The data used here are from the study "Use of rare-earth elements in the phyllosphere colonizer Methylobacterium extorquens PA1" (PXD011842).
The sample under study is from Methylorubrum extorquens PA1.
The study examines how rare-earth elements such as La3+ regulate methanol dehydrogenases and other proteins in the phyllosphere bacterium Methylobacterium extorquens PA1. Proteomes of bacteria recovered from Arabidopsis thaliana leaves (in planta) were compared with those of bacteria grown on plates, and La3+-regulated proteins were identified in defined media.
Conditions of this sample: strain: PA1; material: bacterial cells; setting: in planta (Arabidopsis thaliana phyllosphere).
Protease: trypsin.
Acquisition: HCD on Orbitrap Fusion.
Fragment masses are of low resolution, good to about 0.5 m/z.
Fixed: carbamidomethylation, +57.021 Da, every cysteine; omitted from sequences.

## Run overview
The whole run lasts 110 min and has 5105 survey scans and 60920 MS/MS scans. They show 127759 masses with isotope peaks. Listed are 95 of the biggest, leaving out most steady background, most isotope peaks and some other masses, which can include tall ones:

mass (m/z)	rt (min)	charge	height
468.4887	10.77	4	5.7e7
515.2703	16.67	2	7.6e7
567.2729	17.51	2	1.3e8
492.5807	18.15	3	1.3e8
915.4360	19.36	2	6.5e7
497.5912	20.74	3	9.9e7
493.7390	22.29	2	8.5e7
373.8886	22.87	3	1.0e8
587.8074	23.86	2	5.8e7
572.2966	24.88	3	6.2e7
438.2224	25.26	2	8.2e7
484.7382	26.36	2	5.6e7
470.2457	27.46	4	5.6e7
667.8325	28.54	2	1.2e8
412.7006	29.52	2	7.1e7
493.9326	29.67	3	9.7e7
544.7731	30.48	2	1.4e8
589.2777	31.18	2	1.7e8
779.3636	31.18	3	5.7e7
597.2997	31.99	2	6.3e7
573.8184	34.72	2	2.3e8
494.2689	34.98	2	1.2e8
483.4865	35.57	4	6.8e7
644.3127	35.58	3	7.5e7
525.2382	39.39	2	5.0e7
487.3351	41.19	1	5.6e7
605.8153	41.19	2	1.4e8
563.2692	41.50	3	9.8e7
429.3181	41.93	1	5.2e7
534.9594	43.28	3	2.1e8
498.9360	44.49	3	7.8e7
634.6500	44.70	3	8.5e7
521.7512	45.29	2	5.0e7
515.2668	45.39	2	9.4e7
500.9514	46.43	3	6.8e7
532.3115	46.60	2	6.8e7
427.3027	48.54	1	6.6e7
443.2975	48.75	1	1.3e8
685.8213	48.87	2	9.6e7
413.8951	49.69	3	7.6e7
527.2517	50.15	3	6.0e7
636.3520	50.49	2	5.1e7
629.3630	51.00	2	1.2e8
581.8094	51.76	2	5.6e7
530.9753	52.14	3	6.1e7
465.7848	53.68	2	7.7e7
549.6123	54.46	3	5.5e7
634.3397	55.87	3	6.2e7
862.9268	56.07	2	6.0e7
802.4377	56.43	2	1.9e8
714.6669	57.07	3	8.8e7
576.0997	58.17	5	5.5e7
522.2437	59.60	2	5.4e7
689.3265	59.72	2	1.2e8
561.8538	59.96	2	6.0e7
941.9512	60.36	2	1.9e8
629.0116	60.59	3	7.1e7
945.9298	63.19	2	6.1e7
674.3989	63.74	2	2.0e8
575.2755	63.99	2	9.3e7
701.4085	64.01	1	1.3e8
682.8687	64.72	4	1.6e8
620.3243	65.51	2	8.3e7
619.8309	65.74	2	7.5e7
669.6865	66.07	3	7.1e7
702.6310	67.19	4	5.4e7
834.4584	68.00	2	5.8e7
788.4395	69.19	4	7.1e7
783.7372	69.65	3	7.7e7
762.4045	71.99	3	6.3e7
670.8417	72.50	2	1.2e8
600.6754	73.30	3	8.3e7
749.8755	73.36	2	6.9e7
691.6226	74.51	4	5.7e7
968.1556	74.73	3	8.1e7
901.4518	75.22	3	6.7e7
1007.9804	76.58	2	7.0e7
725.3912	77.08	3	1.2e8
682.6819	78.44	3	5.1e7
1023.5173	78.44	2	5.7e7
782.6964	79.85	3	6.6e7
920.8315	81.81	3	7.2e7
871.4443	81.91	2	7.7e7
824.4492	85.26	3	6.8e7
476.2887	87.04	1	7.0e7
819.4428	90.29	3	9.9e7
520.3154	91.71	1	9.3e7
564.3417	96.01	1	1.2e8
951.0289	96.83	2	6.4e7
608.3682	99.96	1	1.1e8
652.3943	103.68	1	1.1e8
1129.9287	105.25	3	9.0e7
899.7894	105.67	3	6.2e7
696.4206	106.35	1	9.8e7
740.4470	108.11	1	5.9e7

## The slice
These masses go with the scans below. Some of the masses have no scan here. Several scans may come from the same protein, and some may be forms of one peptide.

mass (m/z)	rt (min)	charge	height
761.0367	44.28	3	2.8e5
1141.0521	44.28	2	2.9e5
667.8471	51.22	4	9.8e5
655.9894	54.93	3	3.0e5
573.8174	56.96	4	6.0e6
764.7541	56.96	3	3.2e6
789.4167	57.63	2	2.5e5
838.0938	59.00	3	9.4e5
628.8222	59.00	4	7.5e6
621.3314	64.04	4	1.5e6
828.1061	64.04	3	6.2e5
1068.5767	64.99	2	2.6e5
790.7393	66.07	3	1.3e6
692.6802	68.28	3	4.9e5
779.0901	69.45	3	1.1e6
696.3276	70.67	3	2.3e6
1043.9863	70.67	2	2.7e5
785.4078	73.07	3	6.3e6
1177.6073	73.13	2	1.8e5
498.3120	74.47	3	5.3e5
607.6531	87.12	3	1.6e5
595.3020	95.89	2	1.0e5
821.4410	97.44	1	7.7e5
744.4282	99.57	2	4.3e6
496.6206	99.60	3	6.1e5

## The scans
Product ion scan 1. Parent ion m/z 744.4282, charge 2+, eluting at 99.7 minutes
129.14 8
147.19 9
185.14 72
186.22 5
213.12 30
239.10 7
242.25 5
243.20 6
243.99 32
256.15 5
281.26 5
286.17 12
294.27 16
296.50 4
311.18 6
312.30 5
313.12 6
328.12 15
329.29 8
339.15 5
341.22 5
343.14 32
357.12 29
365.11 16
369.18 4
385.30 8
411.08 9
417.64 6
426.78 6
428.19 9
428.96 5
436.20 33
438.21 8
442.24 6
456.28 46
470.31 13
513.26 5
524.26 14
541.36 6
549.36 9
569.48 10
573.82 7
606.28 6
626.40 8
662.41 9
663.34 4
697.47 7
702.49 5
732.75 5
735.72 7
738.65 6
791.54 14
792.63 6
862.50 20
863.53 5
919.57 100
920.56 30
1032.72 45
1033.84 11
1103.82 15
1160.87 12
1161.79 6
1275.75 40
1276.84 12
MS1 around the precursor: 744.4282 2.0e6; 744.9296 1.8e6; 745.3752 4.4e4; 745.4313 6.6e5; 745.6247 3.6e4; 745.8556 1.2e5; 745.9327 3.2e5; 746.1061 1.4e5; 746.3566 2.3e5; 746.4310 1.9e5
Peaks accounted for:
- 129.14: y1-H2O+
- 147.19: y1+
- 185.14: a2+
- 213.12: b2+
- 294.27: y2+
- 328.12: b3+
- 357.12: a4+
- 365.11: y3+
- 385.30: b4+
- 428.19: a5+
- 436.20: y4+
- 438.21: b5-H2O+
- 456.28: b5+
- 541.36: a6+
- 549.36: y5+
- 569.48: b6+
- 626.40: b7+
- 662.41: y6+
- 663.34: y6+ M+1
- 697.47: b8+
- 791.54: y7+
- 792.63: y7+ M+1
- 862.50: y8+
- 863.53: y8+ M+1
- 919.57: y9+
- 920.56: y9+ M+1
- 1032.72: y10+
- 1033.84: y10+ M+1
- 1103.82: y11+
- 1160.87: y12+
- 1161.79: y12+ M+1
- 1275.75: y13+
- 1276.84: y13+ M+1
Peptide call: VLDGALGAELIAAFK
Estimated probability: 99%

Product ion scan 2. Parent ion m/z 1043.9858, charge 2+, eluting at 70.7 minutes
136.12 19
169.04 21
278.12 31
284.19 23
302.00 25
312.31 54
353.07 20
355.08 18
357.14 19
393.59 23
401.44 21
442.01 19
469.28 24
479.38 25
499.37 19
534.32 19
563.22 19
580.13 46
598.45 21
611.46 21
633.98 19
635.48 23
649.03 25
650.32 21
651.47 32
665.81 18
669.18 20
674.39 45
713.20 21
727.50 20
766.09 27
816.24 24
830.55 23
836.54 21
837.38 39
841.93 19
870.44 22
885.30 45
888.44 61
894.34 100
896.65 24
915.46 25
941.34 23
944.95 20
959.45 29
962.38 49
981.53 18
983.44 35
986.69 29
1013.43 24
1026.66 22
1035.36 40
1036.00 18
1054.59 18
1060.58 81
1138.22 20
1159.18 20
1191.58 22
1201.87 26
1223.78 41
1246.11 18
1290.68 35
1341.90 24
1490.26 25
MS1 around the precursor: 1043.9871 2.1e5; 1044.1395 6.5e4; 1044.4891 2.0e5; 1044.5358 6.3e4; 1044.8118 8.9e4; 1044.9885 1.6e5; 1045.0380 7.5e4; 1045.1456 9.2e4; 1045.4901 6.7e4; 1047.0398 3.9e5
Peaks accounted for:
- 284.19: b3-NH3+
- 312.31: y2+
- 499.37: b5+
- 598.45: b6+
- 651.47: b7-H2O+
- 674.39: y5+
- 870.44: y7-H2O+
- 888.44: y7+
- 894.34: y16++
- 896.65: b9+
- 959.45: y8+
- 986.69: y18++
- 1035.36: precursor-H2O++
- 1060.58: y9+
- 1191.58: y10+
- 1290.68: y11+
Peptide call: DGQPTVAQVMTATLSCDHR
Estimated probability: 99%

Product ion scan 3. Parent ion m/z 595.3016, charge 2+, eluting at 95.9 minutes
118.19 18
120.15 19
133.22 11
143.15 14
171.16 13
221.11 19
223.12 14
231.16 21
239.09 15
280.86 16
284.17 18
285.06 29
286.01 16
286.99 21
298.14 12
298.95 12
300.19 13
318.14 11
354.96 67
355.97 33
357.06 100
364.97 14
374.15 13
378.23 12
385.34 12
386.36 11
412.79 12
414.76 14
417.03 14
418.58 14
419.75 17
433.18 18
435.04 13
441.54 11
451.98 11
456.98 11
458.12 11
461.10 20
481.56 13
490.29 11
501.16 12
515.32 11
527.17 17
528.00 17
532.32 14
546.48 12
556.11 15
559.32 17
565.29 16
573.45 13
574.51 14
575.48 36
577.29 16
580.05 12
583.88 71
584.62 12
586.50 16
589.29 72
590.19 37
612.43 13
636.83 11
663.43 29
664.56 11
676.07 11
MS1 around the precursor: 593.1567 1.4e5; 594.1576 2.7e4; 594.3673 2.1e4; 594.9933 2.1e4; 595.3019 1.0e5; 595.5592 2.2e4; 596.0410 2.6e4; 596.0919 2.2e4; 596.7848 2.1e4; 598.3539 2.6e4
Peaks accounted for:
- 118.19: y1+
- 143.15: a2+
- 171.16: b2+
- 231.16: y2+
- 284.17: b3+
- 378.23: y3+
- 385.34: a4+
- 435.04: y4+
- 527.17: b5+
- 586.50: precursor-H2O++
- 663.43: y6+
- 664.56: y6+ M+1
Peptide call: GLIENPMGM[Oxidation]LV
Estimated probability: 70%
Lower-ranked matches: GLIENPM[Oxidation]GMLV, probability 20%
Too few site-determining ions to place the modification firmly.

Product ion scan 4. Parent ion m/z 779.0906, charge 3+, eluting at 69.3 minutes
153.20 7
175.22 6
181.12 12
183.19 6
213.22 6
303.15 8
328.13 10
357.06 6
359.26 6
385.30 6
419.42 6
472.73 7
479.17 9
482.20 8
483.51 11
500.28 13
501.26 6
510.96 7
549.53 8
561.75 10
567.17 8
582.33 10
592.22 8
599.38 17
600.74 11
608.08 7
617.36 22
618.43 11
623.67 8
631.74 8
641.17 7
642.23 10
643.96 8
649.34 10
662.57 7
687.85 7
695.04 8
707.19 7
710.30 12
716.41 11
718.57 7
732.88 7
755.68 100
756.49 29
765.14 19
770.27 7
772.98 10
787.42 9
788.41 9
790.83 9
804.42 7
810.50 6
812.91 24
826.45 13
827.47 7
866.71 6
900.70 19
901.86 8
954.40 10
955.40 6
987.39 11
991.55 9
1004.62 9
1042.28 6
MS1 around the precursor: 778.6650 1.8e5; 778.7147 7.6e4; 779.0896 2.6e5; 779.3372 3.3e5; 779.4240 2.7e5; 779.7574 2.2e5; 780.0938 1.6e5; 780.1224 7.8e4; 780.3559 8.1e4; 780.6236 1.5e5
Peaks accounted for:
- 153.20: a1+
- 175.22: y1+
- 181.12: b1+
- 303.15: y2+
- 328.13: b2+
- 482.20: b4-H2O+
- 500.28: b4+
- 510.96: b9++
- 599.38: b5+ or y6-H2O+
- 617.36: y6+
- 716.41: y7+
- 718.57: b13++
- 755.68: y15++
- 787.42: y8+
- 810.50: b15++
- 812.91: y16++
- 826.45: b7+
- 827.47: b7+ M+1
- 900.70: y9+
- 901.86: y9+ M+1
- 954.40: y19++
- 1004.62: y20++
Peptide call: [Carbamyl]-HFTAVINPPQSSILAVGAGEKR
Estimated probability: 85%

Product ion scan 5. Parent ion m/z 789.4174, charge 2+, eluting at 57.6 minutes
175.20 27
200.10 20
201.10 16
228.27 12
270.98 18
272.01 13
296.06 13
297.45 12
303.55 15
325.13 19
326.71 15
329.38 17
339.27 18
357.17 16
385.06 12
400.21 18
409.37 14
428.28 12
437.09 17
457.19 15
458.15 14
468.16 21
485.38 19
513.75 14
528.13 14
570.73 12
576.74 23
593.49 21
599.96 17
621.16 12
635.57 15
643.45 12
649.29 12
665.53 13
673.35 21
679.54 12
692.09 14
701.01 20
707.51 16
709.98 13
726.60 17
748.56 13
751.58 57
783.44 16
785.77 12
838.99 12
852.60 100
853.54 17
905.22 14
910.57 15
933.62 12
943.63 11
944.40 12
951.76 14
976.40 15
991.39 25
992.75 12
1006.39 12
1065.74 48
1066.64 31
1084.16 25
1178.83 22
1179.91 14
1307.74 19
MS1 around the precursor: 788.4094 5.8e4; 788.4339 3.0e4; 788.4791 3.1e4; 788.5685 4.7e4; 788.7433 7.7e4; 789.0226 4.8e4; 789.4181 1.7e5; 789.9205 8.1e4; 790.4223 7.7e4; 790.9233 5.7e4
Peaks accounted for:
- 175.20: y1+
- 228.27: y2-H2O+
- 400.21: b4+
- 409.37: y3+
- 485.38: a5+
- 593.49: y5+
- 726.60: b7+
- 751.58: y7+
- 852.60: y8+
- 853.54: y8+ M+1
- 933.62: y9-H2O+
- 951.76: y9+
- 1065.74: y10+
- 1066.64: y10+ M+1
- 1178.83: y11+
- 1179.91: y11+ M+1
- 1307.74: y12+
Peptide call: AAQELNVTSAALYAR
Estimated probability: 99%

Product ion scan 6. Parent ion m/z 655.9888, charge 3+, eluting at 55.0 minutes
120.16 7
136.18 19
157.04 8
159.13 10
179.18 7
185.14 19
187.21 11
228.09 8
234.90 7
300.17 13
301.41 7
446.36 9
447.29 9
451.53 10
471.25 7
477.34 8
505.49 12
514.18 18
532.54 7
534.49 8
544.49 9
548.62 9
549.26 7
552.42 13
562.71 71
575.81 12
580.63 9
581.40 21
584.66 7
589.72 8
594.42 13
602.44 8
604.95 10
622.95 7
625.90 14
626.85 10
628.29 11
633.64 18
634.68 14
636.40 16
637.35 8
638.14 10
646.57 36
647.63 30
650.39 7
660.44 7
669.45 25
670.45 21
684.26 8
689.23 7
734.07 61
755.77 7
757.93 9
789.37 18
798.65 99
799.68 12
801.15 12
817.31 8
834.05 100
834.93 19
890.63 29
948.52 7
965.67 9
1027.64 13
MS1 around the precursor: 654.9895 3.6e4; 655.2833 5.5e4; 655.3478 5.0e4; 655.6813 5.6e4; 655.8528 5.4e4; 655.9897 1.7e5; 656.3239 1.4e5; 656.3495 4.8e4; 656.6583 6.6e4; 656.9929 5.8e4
Peaks accounted for:
- 120.16: F immonium
- 157.04: y1-H2O+
- 159.13: a2+
- 187.21: b2+
- 300.17: b3+
- 446.36: y8++
- 477.34: y5+
- 552.42: y10++
- 625.90: y11++
- 660.44: y12-H2O++
- 669.45: y12++
- 734.07: y13++
- 798.65: y14++
- 817.31: b15++
- 834.05: y15++
- 890.63: y16++
Peptide call: ADLAEESFLVREEGSGTR
Estimated probability: 99%

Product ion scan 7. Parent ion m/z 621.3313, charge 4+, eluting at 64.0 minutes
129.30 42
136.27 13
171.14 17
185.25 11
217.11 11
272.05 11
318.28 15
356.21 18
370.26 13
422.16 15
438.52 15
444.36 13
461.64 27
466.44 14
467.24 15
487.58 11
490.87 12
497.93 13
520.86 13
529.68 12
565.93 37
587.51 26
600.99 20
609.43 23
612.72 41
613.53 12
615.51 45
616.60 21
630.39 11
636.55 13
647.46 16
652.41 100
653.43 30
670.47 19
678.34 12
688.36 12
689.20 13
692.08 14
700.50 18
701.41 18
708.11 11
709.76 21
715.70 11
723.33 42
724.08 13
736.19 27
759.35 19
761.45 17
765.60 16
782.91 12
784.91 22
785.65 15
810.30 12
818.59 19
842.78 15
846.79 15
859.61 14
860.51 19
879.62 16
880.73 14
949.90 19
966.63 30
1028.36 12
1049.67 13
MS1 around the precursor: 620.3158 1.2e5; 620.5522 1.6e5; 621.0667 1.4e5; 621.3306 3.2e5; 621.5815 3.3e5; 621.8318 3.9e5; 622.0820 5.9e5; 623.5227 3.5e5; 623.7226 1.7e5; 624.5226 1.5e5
Peaks accounted for:
- 136.27: Y immonium
- 370.26: b3+
- 467.24: b4+
- 565.93: b10++
- 615.51: b11++
- 652.41: y6+
- 653.43: y6+ M+1
- 709.76: b13++
- 765.60: y7+
- 785.65: y22+++
- 859.61: b16++
- 879.62: y8+ or y17++
- 966.63: y9+
Peptide call: KLKPEEYQGGVTSVSNLGMFGIK
Estimated probability: 99%

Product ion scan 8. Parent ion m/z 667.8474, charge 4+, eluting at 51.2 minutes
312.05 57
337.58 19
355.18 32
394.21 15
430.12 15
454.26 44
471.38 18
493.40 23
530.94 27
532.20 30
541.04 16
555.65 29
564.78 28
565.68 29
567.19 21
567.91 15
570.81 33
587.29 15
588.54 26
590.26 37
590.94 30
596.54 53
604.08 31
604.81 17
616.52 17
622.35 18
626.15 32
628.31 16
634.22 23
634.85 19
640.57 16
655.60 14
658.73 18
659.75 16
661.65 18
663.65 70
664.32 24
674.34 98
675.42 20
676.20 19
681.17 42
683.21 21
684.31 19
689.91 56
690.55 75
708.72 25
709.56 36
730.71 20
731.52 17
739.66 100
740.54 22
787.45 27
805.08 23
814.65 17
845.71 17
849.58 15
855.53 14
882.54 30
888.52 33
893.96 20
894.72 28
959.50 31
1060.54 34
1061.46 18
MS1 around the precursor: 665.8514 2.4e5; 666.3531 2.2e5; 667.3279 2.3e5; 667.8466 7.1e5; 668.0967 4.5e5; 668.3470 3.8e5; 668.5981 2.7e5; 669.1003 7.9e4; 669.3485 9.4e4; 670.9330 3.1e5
Compared with scan 2, the neutral mass is about 581.40 Da heavier. Shared peaks include scan 2's y2+, y5+, y7+, y8+, y9+ and y16++.
Peaks accounted for:
- 312.05: y2+
- 355.18: b3+
- 454.26: b4+
- 541.04: b10++
- 570.81: b16+++
- 587.29: y4+
- 596.54: y16+++ or y10++
- 626.15: b12++
- 663.65: precursor-H2O++++
- 674.34: y5+
- 675.42: y5+ M+1
- 689.91: b13++
- 739.66: b14++
- 787.45: y6+
- 805.08: b15++
- 845.71: y15++
- 855.53: b16++
- 882.54: b8+
- 888.52: y7+
- 893.96: y16++
- 959.50: y8+
- 1060.54: y9+
- 1061.46: y9+ M+1
Peptide call: RVVVKDGQPTVAQVMTATLSCDHR
Estimated probability: 99%

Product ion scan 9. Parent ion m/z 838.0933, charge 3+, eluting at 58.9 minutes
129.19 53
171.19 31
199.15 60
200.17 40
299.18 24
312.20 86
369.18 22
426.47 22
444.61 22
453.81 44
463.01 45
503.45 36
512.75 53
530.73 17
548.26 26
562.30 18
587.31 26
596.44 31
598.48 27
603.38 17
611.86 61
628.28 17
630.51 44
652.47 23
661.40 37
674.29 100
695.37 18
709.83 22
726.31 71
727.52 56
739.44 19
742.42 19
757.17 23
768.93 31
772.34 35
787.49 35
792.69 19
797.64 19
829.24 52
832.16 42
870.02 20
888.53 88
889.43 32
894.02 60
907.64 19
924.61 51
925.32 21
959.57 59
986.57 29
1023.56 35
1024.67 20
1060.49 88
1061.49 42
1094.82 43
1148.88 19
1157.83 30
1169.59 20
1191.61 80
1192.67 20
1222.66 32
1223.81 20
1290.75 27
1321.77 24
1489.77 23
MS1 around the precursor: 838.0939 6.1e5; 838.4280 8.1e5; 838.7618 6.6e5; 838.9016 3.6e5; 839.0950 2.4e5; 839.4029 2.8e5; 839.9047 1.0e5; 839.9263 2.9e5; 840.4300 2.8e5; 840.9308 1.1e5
Against scan 8, this peptide measures about 156.10 Da lighter. Shared peaks include that scan's y2+, y4+, y5+, y6+, y7+, y8+, y9+ and y16++. Shifted by that mass, divided by the ion's charge: scan 8's b3+ to 199.15 (b2+ here), b10++ to 463.01 (b9++ here), b12++ to 548.26 (b11++ here), b13++ to 611.86 (b12++ here), b14++ to 661.40 (b13++ here).
Peaks accounted for:
- 171.19: a2+
- 199.15: b2+
- 312.20: y2+
- 426.47: b4+
- 463.01: b9++
- 530.73: y9++ or y14+++
- 548.26: b11++
- 587.31: y4+
- 596.44: y16+++ or y10++
- 598.48: b6+
- 611.86: b12++
- 661.40: b13++
- 674.29: y5+
- 709.83: y12++
- 739.44: y20+++
- 772.34: y21+++
- 787.49: y6+
- 832.16: precursor-H2O+++
- 888.53: y7+
- 889.43: y7+ M+1
- 894.02: y16++
- 907.64: b9-NH3+
- 924.61: b9+
- 959.57: y8+
- 986.57: y18++
- 1023.56: b10+
- 1024.67: b10+ M+1
- 1060.49: y9+
- 1061.49: y9+ M+1
- 1094.82: b11+
- 1157.83: y21++
- 1169.59: b22++
- 1191.61: y10+
- 1192.67: y10+ M+1
- 1222.66: b12+
- 1223.81: b12+ M+1
- 1290.75: y11+
- 1321.77: b13+
- 1489.77: y13+
Peptide call: VVVKDGQPTVAQVMTATLSCDHR
Estimated probability: 99%

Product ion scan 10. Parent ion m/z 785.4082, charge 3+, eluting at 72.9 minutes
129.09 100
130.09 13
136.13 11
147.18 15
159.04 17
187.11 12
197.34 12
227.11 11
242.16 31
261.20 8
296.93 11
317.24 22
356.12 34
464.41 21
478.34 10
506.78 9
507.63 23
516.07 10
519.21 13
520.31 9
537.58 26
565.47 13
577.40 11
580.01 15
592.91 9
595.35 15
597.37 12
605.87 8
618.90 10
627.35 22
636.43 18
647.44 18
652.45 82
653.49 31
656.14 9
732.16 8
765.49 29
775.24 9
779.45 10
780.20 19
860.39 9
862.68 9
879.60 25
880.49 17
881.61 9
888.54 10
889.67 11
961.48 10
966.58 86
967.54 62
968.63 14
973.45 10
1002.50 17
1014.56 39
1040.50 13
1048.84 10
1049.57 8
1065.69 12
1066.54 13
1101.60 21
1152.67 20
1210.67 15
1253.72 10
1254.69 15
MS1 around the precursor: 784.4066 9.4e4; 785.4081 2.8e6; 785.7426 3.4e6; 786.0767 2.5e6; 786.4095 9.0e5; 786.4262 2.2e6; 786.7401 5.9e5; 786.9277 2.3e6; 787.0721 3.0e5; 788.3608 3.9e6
Relative to scan 7, the neutral mass is about 128.09 Da lighter. The peaks in common include scan 7's y6+, y7+ and y9+. Moved by the same mass: scan 7's b3+ to 242.16 (b2+ here).
Peaks accounted for:
- 129.09: y1-H2O+
- 136.13: Y immonium
- 147.18: y1+
- 242.16: b2+
- 317.24: y3+
- 464.41: y4+
- 592.91: b11-H2O++
- 595.35: y5+
- 597.37: b5+
- 627.35: y12++
- 636.43: b12-H2O++
- 652.45: y6+
- 653.49: y6+ M+1
- 765.49: y7+
- 779.45: precursor-H2O+++
- 879.60: y8+ or y17++
- 888.54: b7+
- 966.58: y9+
- 967.54: y9+ M+1
- 1002.50: b9+
- 1065.69: y10+
- 1101.60: b10+
- 1152.67: y11+
- 1253.72: y12+
Peptide call: LKPEEYQGGVTSVSNLGMFGIK
Estimated probability: 99%

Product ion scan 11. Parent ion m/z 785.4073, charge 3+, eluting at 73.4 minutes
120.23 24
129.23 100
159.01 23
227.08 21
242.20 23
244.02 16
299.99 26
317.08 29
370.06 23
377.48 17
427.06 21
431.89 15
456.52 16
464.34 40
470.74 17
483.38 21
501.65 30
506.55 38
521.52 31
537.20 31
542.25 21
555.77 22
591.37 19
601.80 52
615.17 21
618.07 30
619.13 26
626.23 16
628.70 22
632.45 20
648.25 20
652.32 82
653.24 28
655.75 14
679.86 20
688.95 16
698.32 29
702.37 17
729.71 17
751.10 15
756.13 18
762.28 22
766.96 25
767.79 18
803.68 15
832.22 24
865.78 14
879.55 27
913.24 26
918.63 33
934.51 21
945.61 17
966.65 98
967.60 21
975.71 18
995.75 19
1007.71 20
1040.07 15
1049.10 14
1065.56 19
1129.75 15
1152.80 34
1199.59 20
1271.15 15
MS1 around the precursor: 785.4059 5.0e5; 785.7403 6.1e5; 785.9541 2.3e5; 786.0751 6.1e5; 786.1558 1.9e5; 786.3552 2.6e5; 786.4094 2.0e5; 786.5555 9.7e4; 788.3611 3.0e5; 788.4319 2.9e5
Same precursor as scan 10 and at about the same time. Shared peaks include that scan's b2+, y3+, y4+, y6+, y9+, y10+ and y11+.
Peaks accounted for:
- 120.23: F immonium
- 129.23: y1-H2O+
- 242.20: b2+
- 317.08: y3+
- 464.34: y4+
- 501.65: b9++
- 601.80: b11++
- 652.32: y6+
- 653.24: y6+ M+1
- 879.55: y8+ or y17++
- 945.61: b8+
- 966.65: y9+
- 967.60: y9+ M+1
- 1065.56: y10+
- 1152.80: y11+
Peptide call: LKPEEYQGGVTSVSNLGMFGIK
Estimated probability: 90%

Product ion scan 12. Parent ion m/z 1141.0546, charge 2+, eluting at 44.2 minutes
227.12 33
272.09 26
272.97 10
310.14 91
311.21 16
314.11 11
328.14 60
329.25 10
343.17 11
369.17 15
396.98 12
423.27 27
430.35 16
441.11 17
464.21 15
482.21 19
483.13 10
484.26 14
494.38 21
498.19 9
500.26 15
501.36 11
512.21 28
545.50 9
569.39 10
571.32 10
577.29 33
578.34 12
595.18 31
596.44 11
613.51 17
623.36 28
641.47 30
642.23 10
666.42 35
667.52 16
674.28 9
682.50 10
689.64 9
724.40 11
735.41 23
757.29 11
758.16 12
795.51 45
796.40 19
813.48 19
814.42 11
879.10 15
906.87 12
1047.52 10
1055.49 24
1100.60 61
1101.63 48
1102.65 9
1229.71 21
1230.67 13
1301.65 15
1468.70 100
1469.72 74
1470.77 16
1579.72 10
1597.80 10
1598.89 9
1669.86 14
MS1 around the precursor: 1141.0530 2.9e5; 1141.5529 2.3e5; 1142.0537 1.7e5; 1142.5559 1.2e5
Peaks accounted for:
- 272.09: y2+
- 343.17: y3+
- 430.35: y4+
- 482.21: b5-H2O+
- 484.26: y5-NH3+
- 500.26: b5+
- 571.32: y6-NH3+
- 595.18: b6-H2O+
- 613.51: b6+
- 666.42: b7-H2O+
- 667.52: b7-H2O+ M+1
- 689.64: y7+
- 795.51: b8-H2O+
- 796.40: b8-H2O+ M+1
- 813.48: b8+
- 814.42: b8+ M+1
- 1100.60: y11+
- 1101.63: y11+ M+1
- 1229.71: y12+
- 1230.67: y12+ M+1
- 1468.70: y15+
- 1469.72: y15+ M+1
- 1579.72: y16-H2O+
- 1597.80: y16+
- 1598.89: y16+ M+1
Peptide call: TAPETIAEPAAEPANETSASAPR
Estimated probability: 99%

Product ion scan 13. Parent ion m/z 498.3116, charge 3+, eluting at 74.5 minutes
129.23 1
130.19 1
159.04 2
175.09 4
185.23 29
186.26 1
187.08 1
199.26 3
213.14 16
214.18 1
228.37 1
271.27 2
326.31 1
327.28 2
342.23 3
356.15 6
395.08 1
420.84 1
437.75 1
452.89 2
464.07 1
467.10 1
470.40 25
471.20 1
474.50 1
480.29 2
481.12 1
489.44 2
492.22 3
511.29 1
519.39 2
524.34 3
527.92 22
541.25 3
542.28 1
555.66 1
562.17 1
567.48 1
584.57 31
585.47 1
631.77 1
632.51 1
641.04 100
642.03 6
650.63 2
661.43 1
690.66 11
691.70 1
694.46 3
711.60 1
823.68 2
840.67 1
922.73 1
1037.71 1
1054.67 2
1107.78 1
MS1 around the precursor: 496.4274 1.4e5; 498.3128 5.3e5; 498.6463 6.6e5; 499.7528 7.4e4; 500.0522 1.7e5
Peaks accounted for:
- 175.09: y1+
- 185.23: a2+
- 213.14: b2+
- 271.27: y4++
- 327.28: b6++
- 356.15: y6++
- 470.40: y8++
- 524.34: y4-NH3+
- 527.92: y9++
- 541.25: y4+
- 542.28: y4+ M+1
- 584.57: y10++
- 641.04: y11++
- 690.66: y12++
- 694.46: y6-NH3+
Peptide call: LVLLDVEGLPIRR
Estimated probability: 99%

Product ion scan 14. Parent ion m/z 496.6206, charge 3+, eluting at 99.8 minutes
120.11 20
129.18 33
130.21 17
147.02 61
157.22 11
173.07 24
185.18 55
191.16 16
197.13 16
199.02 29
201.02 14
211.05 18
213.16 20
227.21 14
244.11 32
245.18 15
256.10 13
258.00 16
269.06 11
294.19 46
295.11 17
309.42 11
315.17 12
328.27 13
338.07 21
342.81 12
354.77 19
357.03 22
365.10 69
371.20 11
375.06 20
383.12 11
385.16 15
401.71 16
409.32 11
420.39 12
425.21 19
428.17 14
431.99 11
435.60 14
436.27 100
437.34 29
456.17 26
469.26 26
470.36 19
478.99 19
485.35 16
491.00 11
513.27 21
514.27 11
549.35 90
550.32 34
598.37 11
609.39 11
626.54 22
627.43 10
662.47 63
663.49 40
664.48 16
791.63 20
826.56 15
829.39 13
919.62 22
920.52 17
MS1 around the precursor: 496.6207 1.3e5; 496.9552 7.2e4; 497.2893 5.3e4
The same neutral mass as scan 1, in a different charge state and at about the same time. Shared peaks include scan 1's y1+, y2+, y3+, y4+, y5+, y6+, y7+ and y9+.
Peaks accounted for:
- 120.11: F immonium
- 129.18: y1-H2O+
- 147.02: y1+
- 185.18: a2+
- 213.16: b2+
- 294.19: y2+
- 328.27: b3+
- 365.10: y3+
- 385.16: b4+
- 431.99: y8++
- 436.27: y4+
- 437.34: y4+ M+1
- 456.17: b5+
- 549.35: y5+
- 550.32: y5+ M+1
- 626.54: b7+
- 627.43: b7+ M+1
- 662.47: y6+
- 791.63: y7+
- 826.56: b9+
- 919.62: y9+
Peptide call: VLDGALGAELIAAFK
Estimated probability: 99%

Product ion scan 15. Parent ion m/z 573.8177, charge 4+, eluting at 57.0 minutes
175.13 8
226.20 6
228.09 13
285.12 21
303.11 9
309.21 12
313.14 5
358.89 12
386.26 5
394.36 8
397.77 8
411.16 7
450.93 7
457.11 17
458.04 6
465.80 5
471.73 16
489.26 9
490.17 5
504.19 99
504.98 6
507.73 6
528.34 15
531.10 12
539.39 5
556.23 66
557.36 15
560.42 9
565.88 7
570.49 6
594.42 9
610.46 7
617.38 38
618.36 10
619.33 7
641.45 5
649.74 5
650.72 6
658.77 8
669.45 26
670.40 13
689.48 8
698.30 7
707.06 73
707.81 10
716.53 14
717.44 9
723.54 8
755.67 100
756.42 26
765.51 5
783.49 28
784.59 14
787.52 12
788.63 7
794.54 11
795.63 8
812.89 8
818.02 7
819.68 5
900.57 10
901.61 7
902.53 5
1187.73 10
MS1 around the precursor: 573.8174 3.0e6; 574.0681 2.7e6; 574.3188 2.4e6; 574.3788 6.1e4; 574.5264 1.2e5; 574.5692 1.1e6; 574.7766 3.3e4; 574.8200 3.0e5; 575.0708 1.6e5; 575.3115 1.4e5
Relative to scan 4, the neutral mass is about 43.01 Da lighter. The peaks in common include that scan's y1+, y6+, y7+, y8+, y9+ and y15++. Moved by the same mass: that scan's b2+ to 285.12, b7+ to 783.49.
Peaks accounted for:
- 175.13: y1+
- 285.12: b2+
- 309.21: y6++
- 358.89: y7++
- 386.26: b3+
- 394.36: y8++
- 450.93: y9++
- 471.73: y14+++
- 489.26: y4+ or b9++
- 504.19: y15+++
- 528.34: a5+
- 556.23: b5+
- 557.36: b5+ M+1
- 560.42: y5+
- 594.42: y12++
- 617.38: y6+
- 618.36: y6+ M+1
- 641.45: a6+
- 658.77: y13++
- 669.45: b6+
- 670.40: b6+ M+1
- 707.06: y14++
- 716.53: y7+
- 717.44: y7+ M+1
- 755.67: y15++
- 765.51: b7-H2O+
- 783.49: b7+
- 784.59: b7+ M+1
- 787.52: y8+
- 788.63: y8+ M+1
- 900.57: y9+
- 901.61: y9+ M+1
- 1187.73: y12+
Peptide call: HFTAVINPPQSSILAVGAGEKR
Estimated probability: 99%

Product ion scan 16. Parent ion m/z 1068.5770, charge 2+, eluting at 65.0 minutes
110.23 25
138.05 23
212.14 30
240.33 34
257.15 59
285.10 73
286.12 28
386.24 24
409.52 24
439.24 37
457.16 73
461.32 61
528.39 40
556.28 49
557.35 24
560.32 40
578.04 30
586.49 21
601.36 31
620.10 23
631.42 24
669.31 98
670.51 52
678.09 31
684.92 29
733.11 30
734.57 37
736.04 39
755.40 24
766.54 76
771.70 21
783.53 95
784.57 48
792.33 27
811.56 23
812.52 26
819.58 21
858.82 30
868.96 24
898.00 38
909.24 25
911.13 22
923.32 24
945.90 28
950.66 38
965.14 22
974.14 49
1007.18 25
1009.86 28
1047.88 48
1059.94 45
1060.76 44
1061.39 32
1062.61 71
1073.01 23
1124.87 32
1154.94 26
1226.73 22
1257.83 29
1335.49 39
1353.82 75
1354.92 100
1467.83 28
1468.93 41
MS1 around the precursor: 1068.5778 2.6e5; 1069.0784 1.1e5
Against scan 15, this peptide measures about 156.10 Da lighter. Shared peaks include that scan's b2+, b3+, b5+, b6+ and b7+. Shifted by that mass: scan 15's y6+ to 461.32 (y5+ here), y7+ to 560.32 (y6+ here), y8+ to 631.42 (y7+ here).
Peaks accounted for:
- 257.15: a2+
- 285.10: b2+
- 386.24: b3+
- 439.24: b4-H2O+
- 457.16: b4+
- 461.32: y5+
- 556.28: b5+
- 557.35: b5+ M+1
- 560.32: y6+
- 631.42: y7+
- 669.31: b6+
- 670.51: b6+ M+1
- 734.57: y15++
- 755.40: a7+
- 783.53: b7+
- 784.57: b7+ M+1
- 1059.94: precursor-H2O++
- 1353.82: y14+
- 1467.83: y15+
Peptide call: HFTAVINPPQSSILAVGAGEK
Estimated probability: 90%

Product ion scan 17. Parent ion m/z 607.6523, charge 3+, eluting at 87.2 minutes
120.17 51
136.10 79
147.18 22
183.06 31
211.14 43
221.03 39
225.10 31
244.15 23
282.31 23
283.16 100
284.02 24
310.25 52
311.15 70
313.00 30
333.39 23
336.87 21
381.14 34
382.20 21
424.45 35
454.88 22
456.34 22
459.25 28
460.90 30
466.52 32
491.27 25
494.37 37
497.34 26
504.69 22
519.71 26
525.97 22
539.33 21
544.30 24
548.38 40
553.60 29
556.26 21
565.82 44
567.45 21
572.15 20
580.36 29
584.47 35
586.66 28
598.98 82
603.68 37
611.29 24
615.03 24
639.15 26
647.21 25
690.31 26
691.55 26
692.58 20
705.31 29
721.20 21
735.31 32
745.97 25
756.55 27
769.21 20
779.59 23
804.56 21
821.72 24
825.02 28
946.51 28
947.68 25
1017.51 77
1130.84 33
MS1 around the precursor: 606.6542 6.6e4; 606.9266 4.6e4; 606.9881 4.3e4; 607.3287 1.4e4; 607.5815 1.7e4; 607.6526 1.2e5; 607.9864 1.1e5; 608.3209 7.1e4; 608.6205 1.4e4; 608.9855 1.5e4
Peaks accounted for:
- 120.17: F immonium
- 136.10: Y immonium
- 147.18: y1+
- 244.15: y2+
- 283.16: a2+
- 311.15: b2+
- 381.14: y3+
- 553.60: y15+++
- 565.82: y10++
- 611.29: y5+
- 691.55: b6+
- 804.56: b7+
- 946.51: y8+
- 1017.51: y9+
Peptide call: YFAPLVIAGFMETHPK
Estimated probability: 99%

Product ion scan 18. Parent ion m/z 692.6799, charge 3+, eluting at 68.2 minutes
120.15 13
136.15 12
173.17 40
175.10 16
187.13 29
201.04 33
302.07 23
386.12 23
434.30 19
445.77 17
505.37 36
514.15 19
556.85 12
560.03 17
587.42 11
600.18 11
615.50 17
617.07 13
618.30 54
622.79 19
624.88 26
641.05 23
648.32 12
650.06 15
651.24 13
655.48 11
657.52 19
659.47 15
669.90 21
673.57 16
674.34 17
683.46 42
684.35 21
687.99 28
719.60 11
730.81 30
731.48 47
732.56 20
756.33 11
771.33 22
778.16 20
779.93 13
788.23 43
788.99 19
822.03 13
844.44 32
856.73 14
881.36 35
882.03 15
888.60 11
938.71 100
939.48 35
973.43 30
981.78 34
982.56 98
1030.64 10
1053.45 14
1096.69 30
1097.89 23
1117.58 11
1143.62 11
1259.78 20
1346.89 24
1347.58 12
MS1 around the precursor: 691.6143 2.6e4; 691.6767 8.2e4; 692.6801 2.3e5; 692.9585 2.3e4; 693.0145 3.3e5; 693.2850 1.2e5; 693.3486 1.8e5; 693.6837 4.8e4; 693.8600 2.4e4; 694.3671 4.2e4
Peaks accounted for:
- 136.15: Y immonium
- 173.17: a2+
- 175.10: y1+
- 201.04: b2+
- 434.30: y4+
- 505.37: y5+
- 617.07: b11++
- 618.30: y6+
- 673.57: b12++
- 674.34: y12++
- 730.81: y13++
- 731.48: y7+
- 732.56: y7+ M+1
- 788.23: y14++
- 822.03: b15++
- 844.44: y8+
- 881.36: y16++
- 938.71: y17++
- 981.78: y9+
- 1096.69: y10+
- 1259.78: y11+
- 1346.89: y12+
Peptide call: LSDGEDLSYDHLILATGTR
Estimated probability: 99%

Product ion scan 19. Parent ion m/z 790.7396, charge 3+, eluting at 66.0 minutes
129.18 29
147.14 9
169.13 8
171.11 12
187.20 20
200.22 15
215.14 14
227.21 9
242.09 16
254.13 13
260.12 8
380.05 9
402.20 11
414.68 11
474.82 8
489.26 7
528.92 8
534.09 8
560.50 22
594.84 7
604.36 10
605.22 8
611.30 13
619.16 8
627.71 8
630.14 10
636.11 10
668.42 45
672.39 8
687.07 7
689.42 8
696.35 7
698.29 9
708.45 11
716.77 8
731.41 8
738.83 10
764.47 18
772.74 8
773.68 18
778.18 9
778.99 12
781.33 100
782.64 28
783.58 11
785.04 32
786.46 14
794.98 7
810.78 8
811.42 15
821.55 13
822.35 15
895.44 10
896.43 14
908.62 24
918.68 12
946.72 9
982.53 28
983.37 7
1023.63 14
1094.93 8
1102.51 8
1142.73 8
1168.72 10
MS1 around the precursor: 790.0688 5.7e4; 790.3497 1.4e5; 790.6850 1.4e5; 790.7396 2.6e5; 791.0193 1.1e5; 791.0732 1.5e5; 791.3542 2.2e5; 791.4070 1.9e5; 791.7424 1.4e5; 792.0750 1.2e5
Relative to scan 10, the neutral mass is about 15.99 Da heavier. Recurring here: that scan's b2+ and y1+. Shifted by that mass: that scan's y5+ to 611.30, y6+ to 668.42, y7+ to 781.33, y9+ to 982.53, y11+ to 1168.72.
Peaks accounted for:
- 129.18: y1-H2O+
- 147.14: y1+
- 242.09: b2+
- 260.12: y2+
- 611.30: y5+
- 668.42: y6+
- 738.83: b14++
- 764.47: y7-NH3+
- 781.33: y7+
- 785.04: precursor-H2O+++
- 786.46: b15-H2O++
- 895.44: y8+
- 982.53: y9+
- 983.37: y9+ M+1
- 1168.72: y11+
Peptide call: LKPEEYQGGVTSVSNLGM[Oxidation]FGIK
Estimated probability: 90%

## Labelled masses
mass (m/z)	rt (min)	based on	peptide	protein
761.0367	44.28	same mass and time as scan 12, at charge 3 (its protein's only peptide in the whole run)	TAPETIAEPAAEPANETSASAPR	Transcriptional regulator, MucR family (B7KVR7) (rests on one peptide)
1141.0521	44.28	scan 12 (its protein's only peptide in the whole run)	TAPETIAEPAAEPANETSASAPR	Transcriptional regulator, MucR family (B7KVR7) (rests on one peptide)
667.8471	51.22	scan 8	RVVVKDGQPTVAQVMTATLSCDHR	Acetyltransferase component of pyruvate dehydrogenase complex (B7KRB9)
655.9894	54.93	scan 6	ADLAEESFLVREEGSGTR	HTH-type transcriptional regulator CbbR (A0A2N9AWX1)
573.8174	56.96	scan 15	HFTAVINPPQSSILAVGAGEKR	Acetyltransferase component of pyruvate dehydrogenase complex (B7KRB9)
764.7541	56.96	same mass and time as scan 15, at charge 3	HFTAVINPPQSSILAVGAGEKR	Acetyltransferase component of pyruvate dehydrogenase complex (B7KRB9)
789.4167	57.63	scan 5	AAQELNVTSAALYAR	HTH-type transcriptional regulator CbbR (A0A2N9AWX1)
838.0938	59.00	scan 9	VVVKDGQPTVAQVMTATLSCDHR	Acetyltransferase component of pyruvate dehydrogenase complex (B7KRB9)
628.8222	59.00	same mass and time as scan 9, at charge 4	VVVKDGQPTVAQVMTATLSCDHR	Acetyltransferase component of pyruvate dehydrogenase complex (B7KRB9)
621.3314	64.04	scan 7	KLKPEEYQGGVTSVSNLGMFGIK	Acetyltransferase component of pyruvate dehydrogenase complex (B7KRB9)
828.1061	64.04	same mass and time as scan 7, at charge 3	KLKPEEYQGGVTSVSNLGMFGIK	Acetyltransferase component of pyruvate dehydrogenase complex (B7KRB9)
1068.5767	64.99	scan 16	HFTAVINPPQSSILAVGAGEK	Acetyltransferase component of pyruvate dehydrogenase complex (B7KRB9)
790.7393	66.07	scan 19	LKPEEYQGGVTSVSNLGM[Oxidation]FGIK	Acetyltransferase component of pyruvate dehydrogenase complex (B7KRB9)
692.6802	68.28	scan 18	LSDGEDLSYDHLILATGTR	HTH-type transcriptional regulator CbbR (A0A2N9AWX1)
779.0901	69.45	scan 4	[Carbamyl]-HFTAVINPPQSSILAVGAGEKR	Acetyltransferase component of pyruvate dehydrogenase complex (B7KRB9)
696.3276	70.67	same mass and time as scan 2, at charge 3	DGQPTVAQVMTATLSCDHR	Acetyltransferase component of pyruvate dehydrogenase complex (B7KRB9)
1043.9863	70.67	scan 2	DGQPTVAQVMTATLSCDHR	Acetyltransferase component of pyruvate dehydrogenase complex (B7KRB9)
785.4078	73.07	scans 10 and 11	LKPEEYQGGVTSVSNLGMFGIK	Acetyltransferase component of pyruvate dehydrogenase complex (B7KRB9)
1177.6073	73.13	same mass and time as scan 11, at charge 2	LKPEEYQGGVTSVSNLGMFGIK	Acetyltransferase component of pyruvate dehydrogenase complex (B7KRB9)
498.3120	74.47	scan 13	LVLLDVEGLPIRR	HTH-type transcriptional regulator CbbR (A0A2N9AWX1)
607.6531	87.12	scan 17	YFAPLVIAGFMETHPK	HTH-type transcriptional regulator CbbR (A0A2N9AWX1)
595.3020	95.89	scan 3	GLIENPMGM[Oxidation]LV (site uncertain)	Acetyltransferase component of pyruvate dehydrogenase complex (B7KRB9)
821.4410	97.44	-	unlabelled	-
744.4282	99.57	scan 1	VLDGALGAELIAAFK	Acetyltransferase component of pyruvate dehydrogenase complex (B7KRB9)
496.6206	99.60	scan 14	VLDGALGAELIAAFK	Acetyltransferase component of pyruvate dehydrogenase complex (B7KRB9)

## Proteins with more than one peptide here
- Scans 1, 2, 3, 4, 7, 8, 9, 10, 11, 14, 15, 16 and 19: 9 peptides of Acetyltransferase component of pyruvate dehydrogenase complex (Mchl_3017, B7KRB9, Methylorubrum extorquens). These scans cover residues 377-470 of its 470 residues.
- Scans 5, 6, 13, 17 and 18: 5 peptides of HTH-type transcriptional regulator CbbR (TK0001_5212, A0A2N9AWX1, Methylorubrum extorquens). These scans cover residues 24-38, 106-121, 186-203, 257-269 and 425-443 of its 463 residues.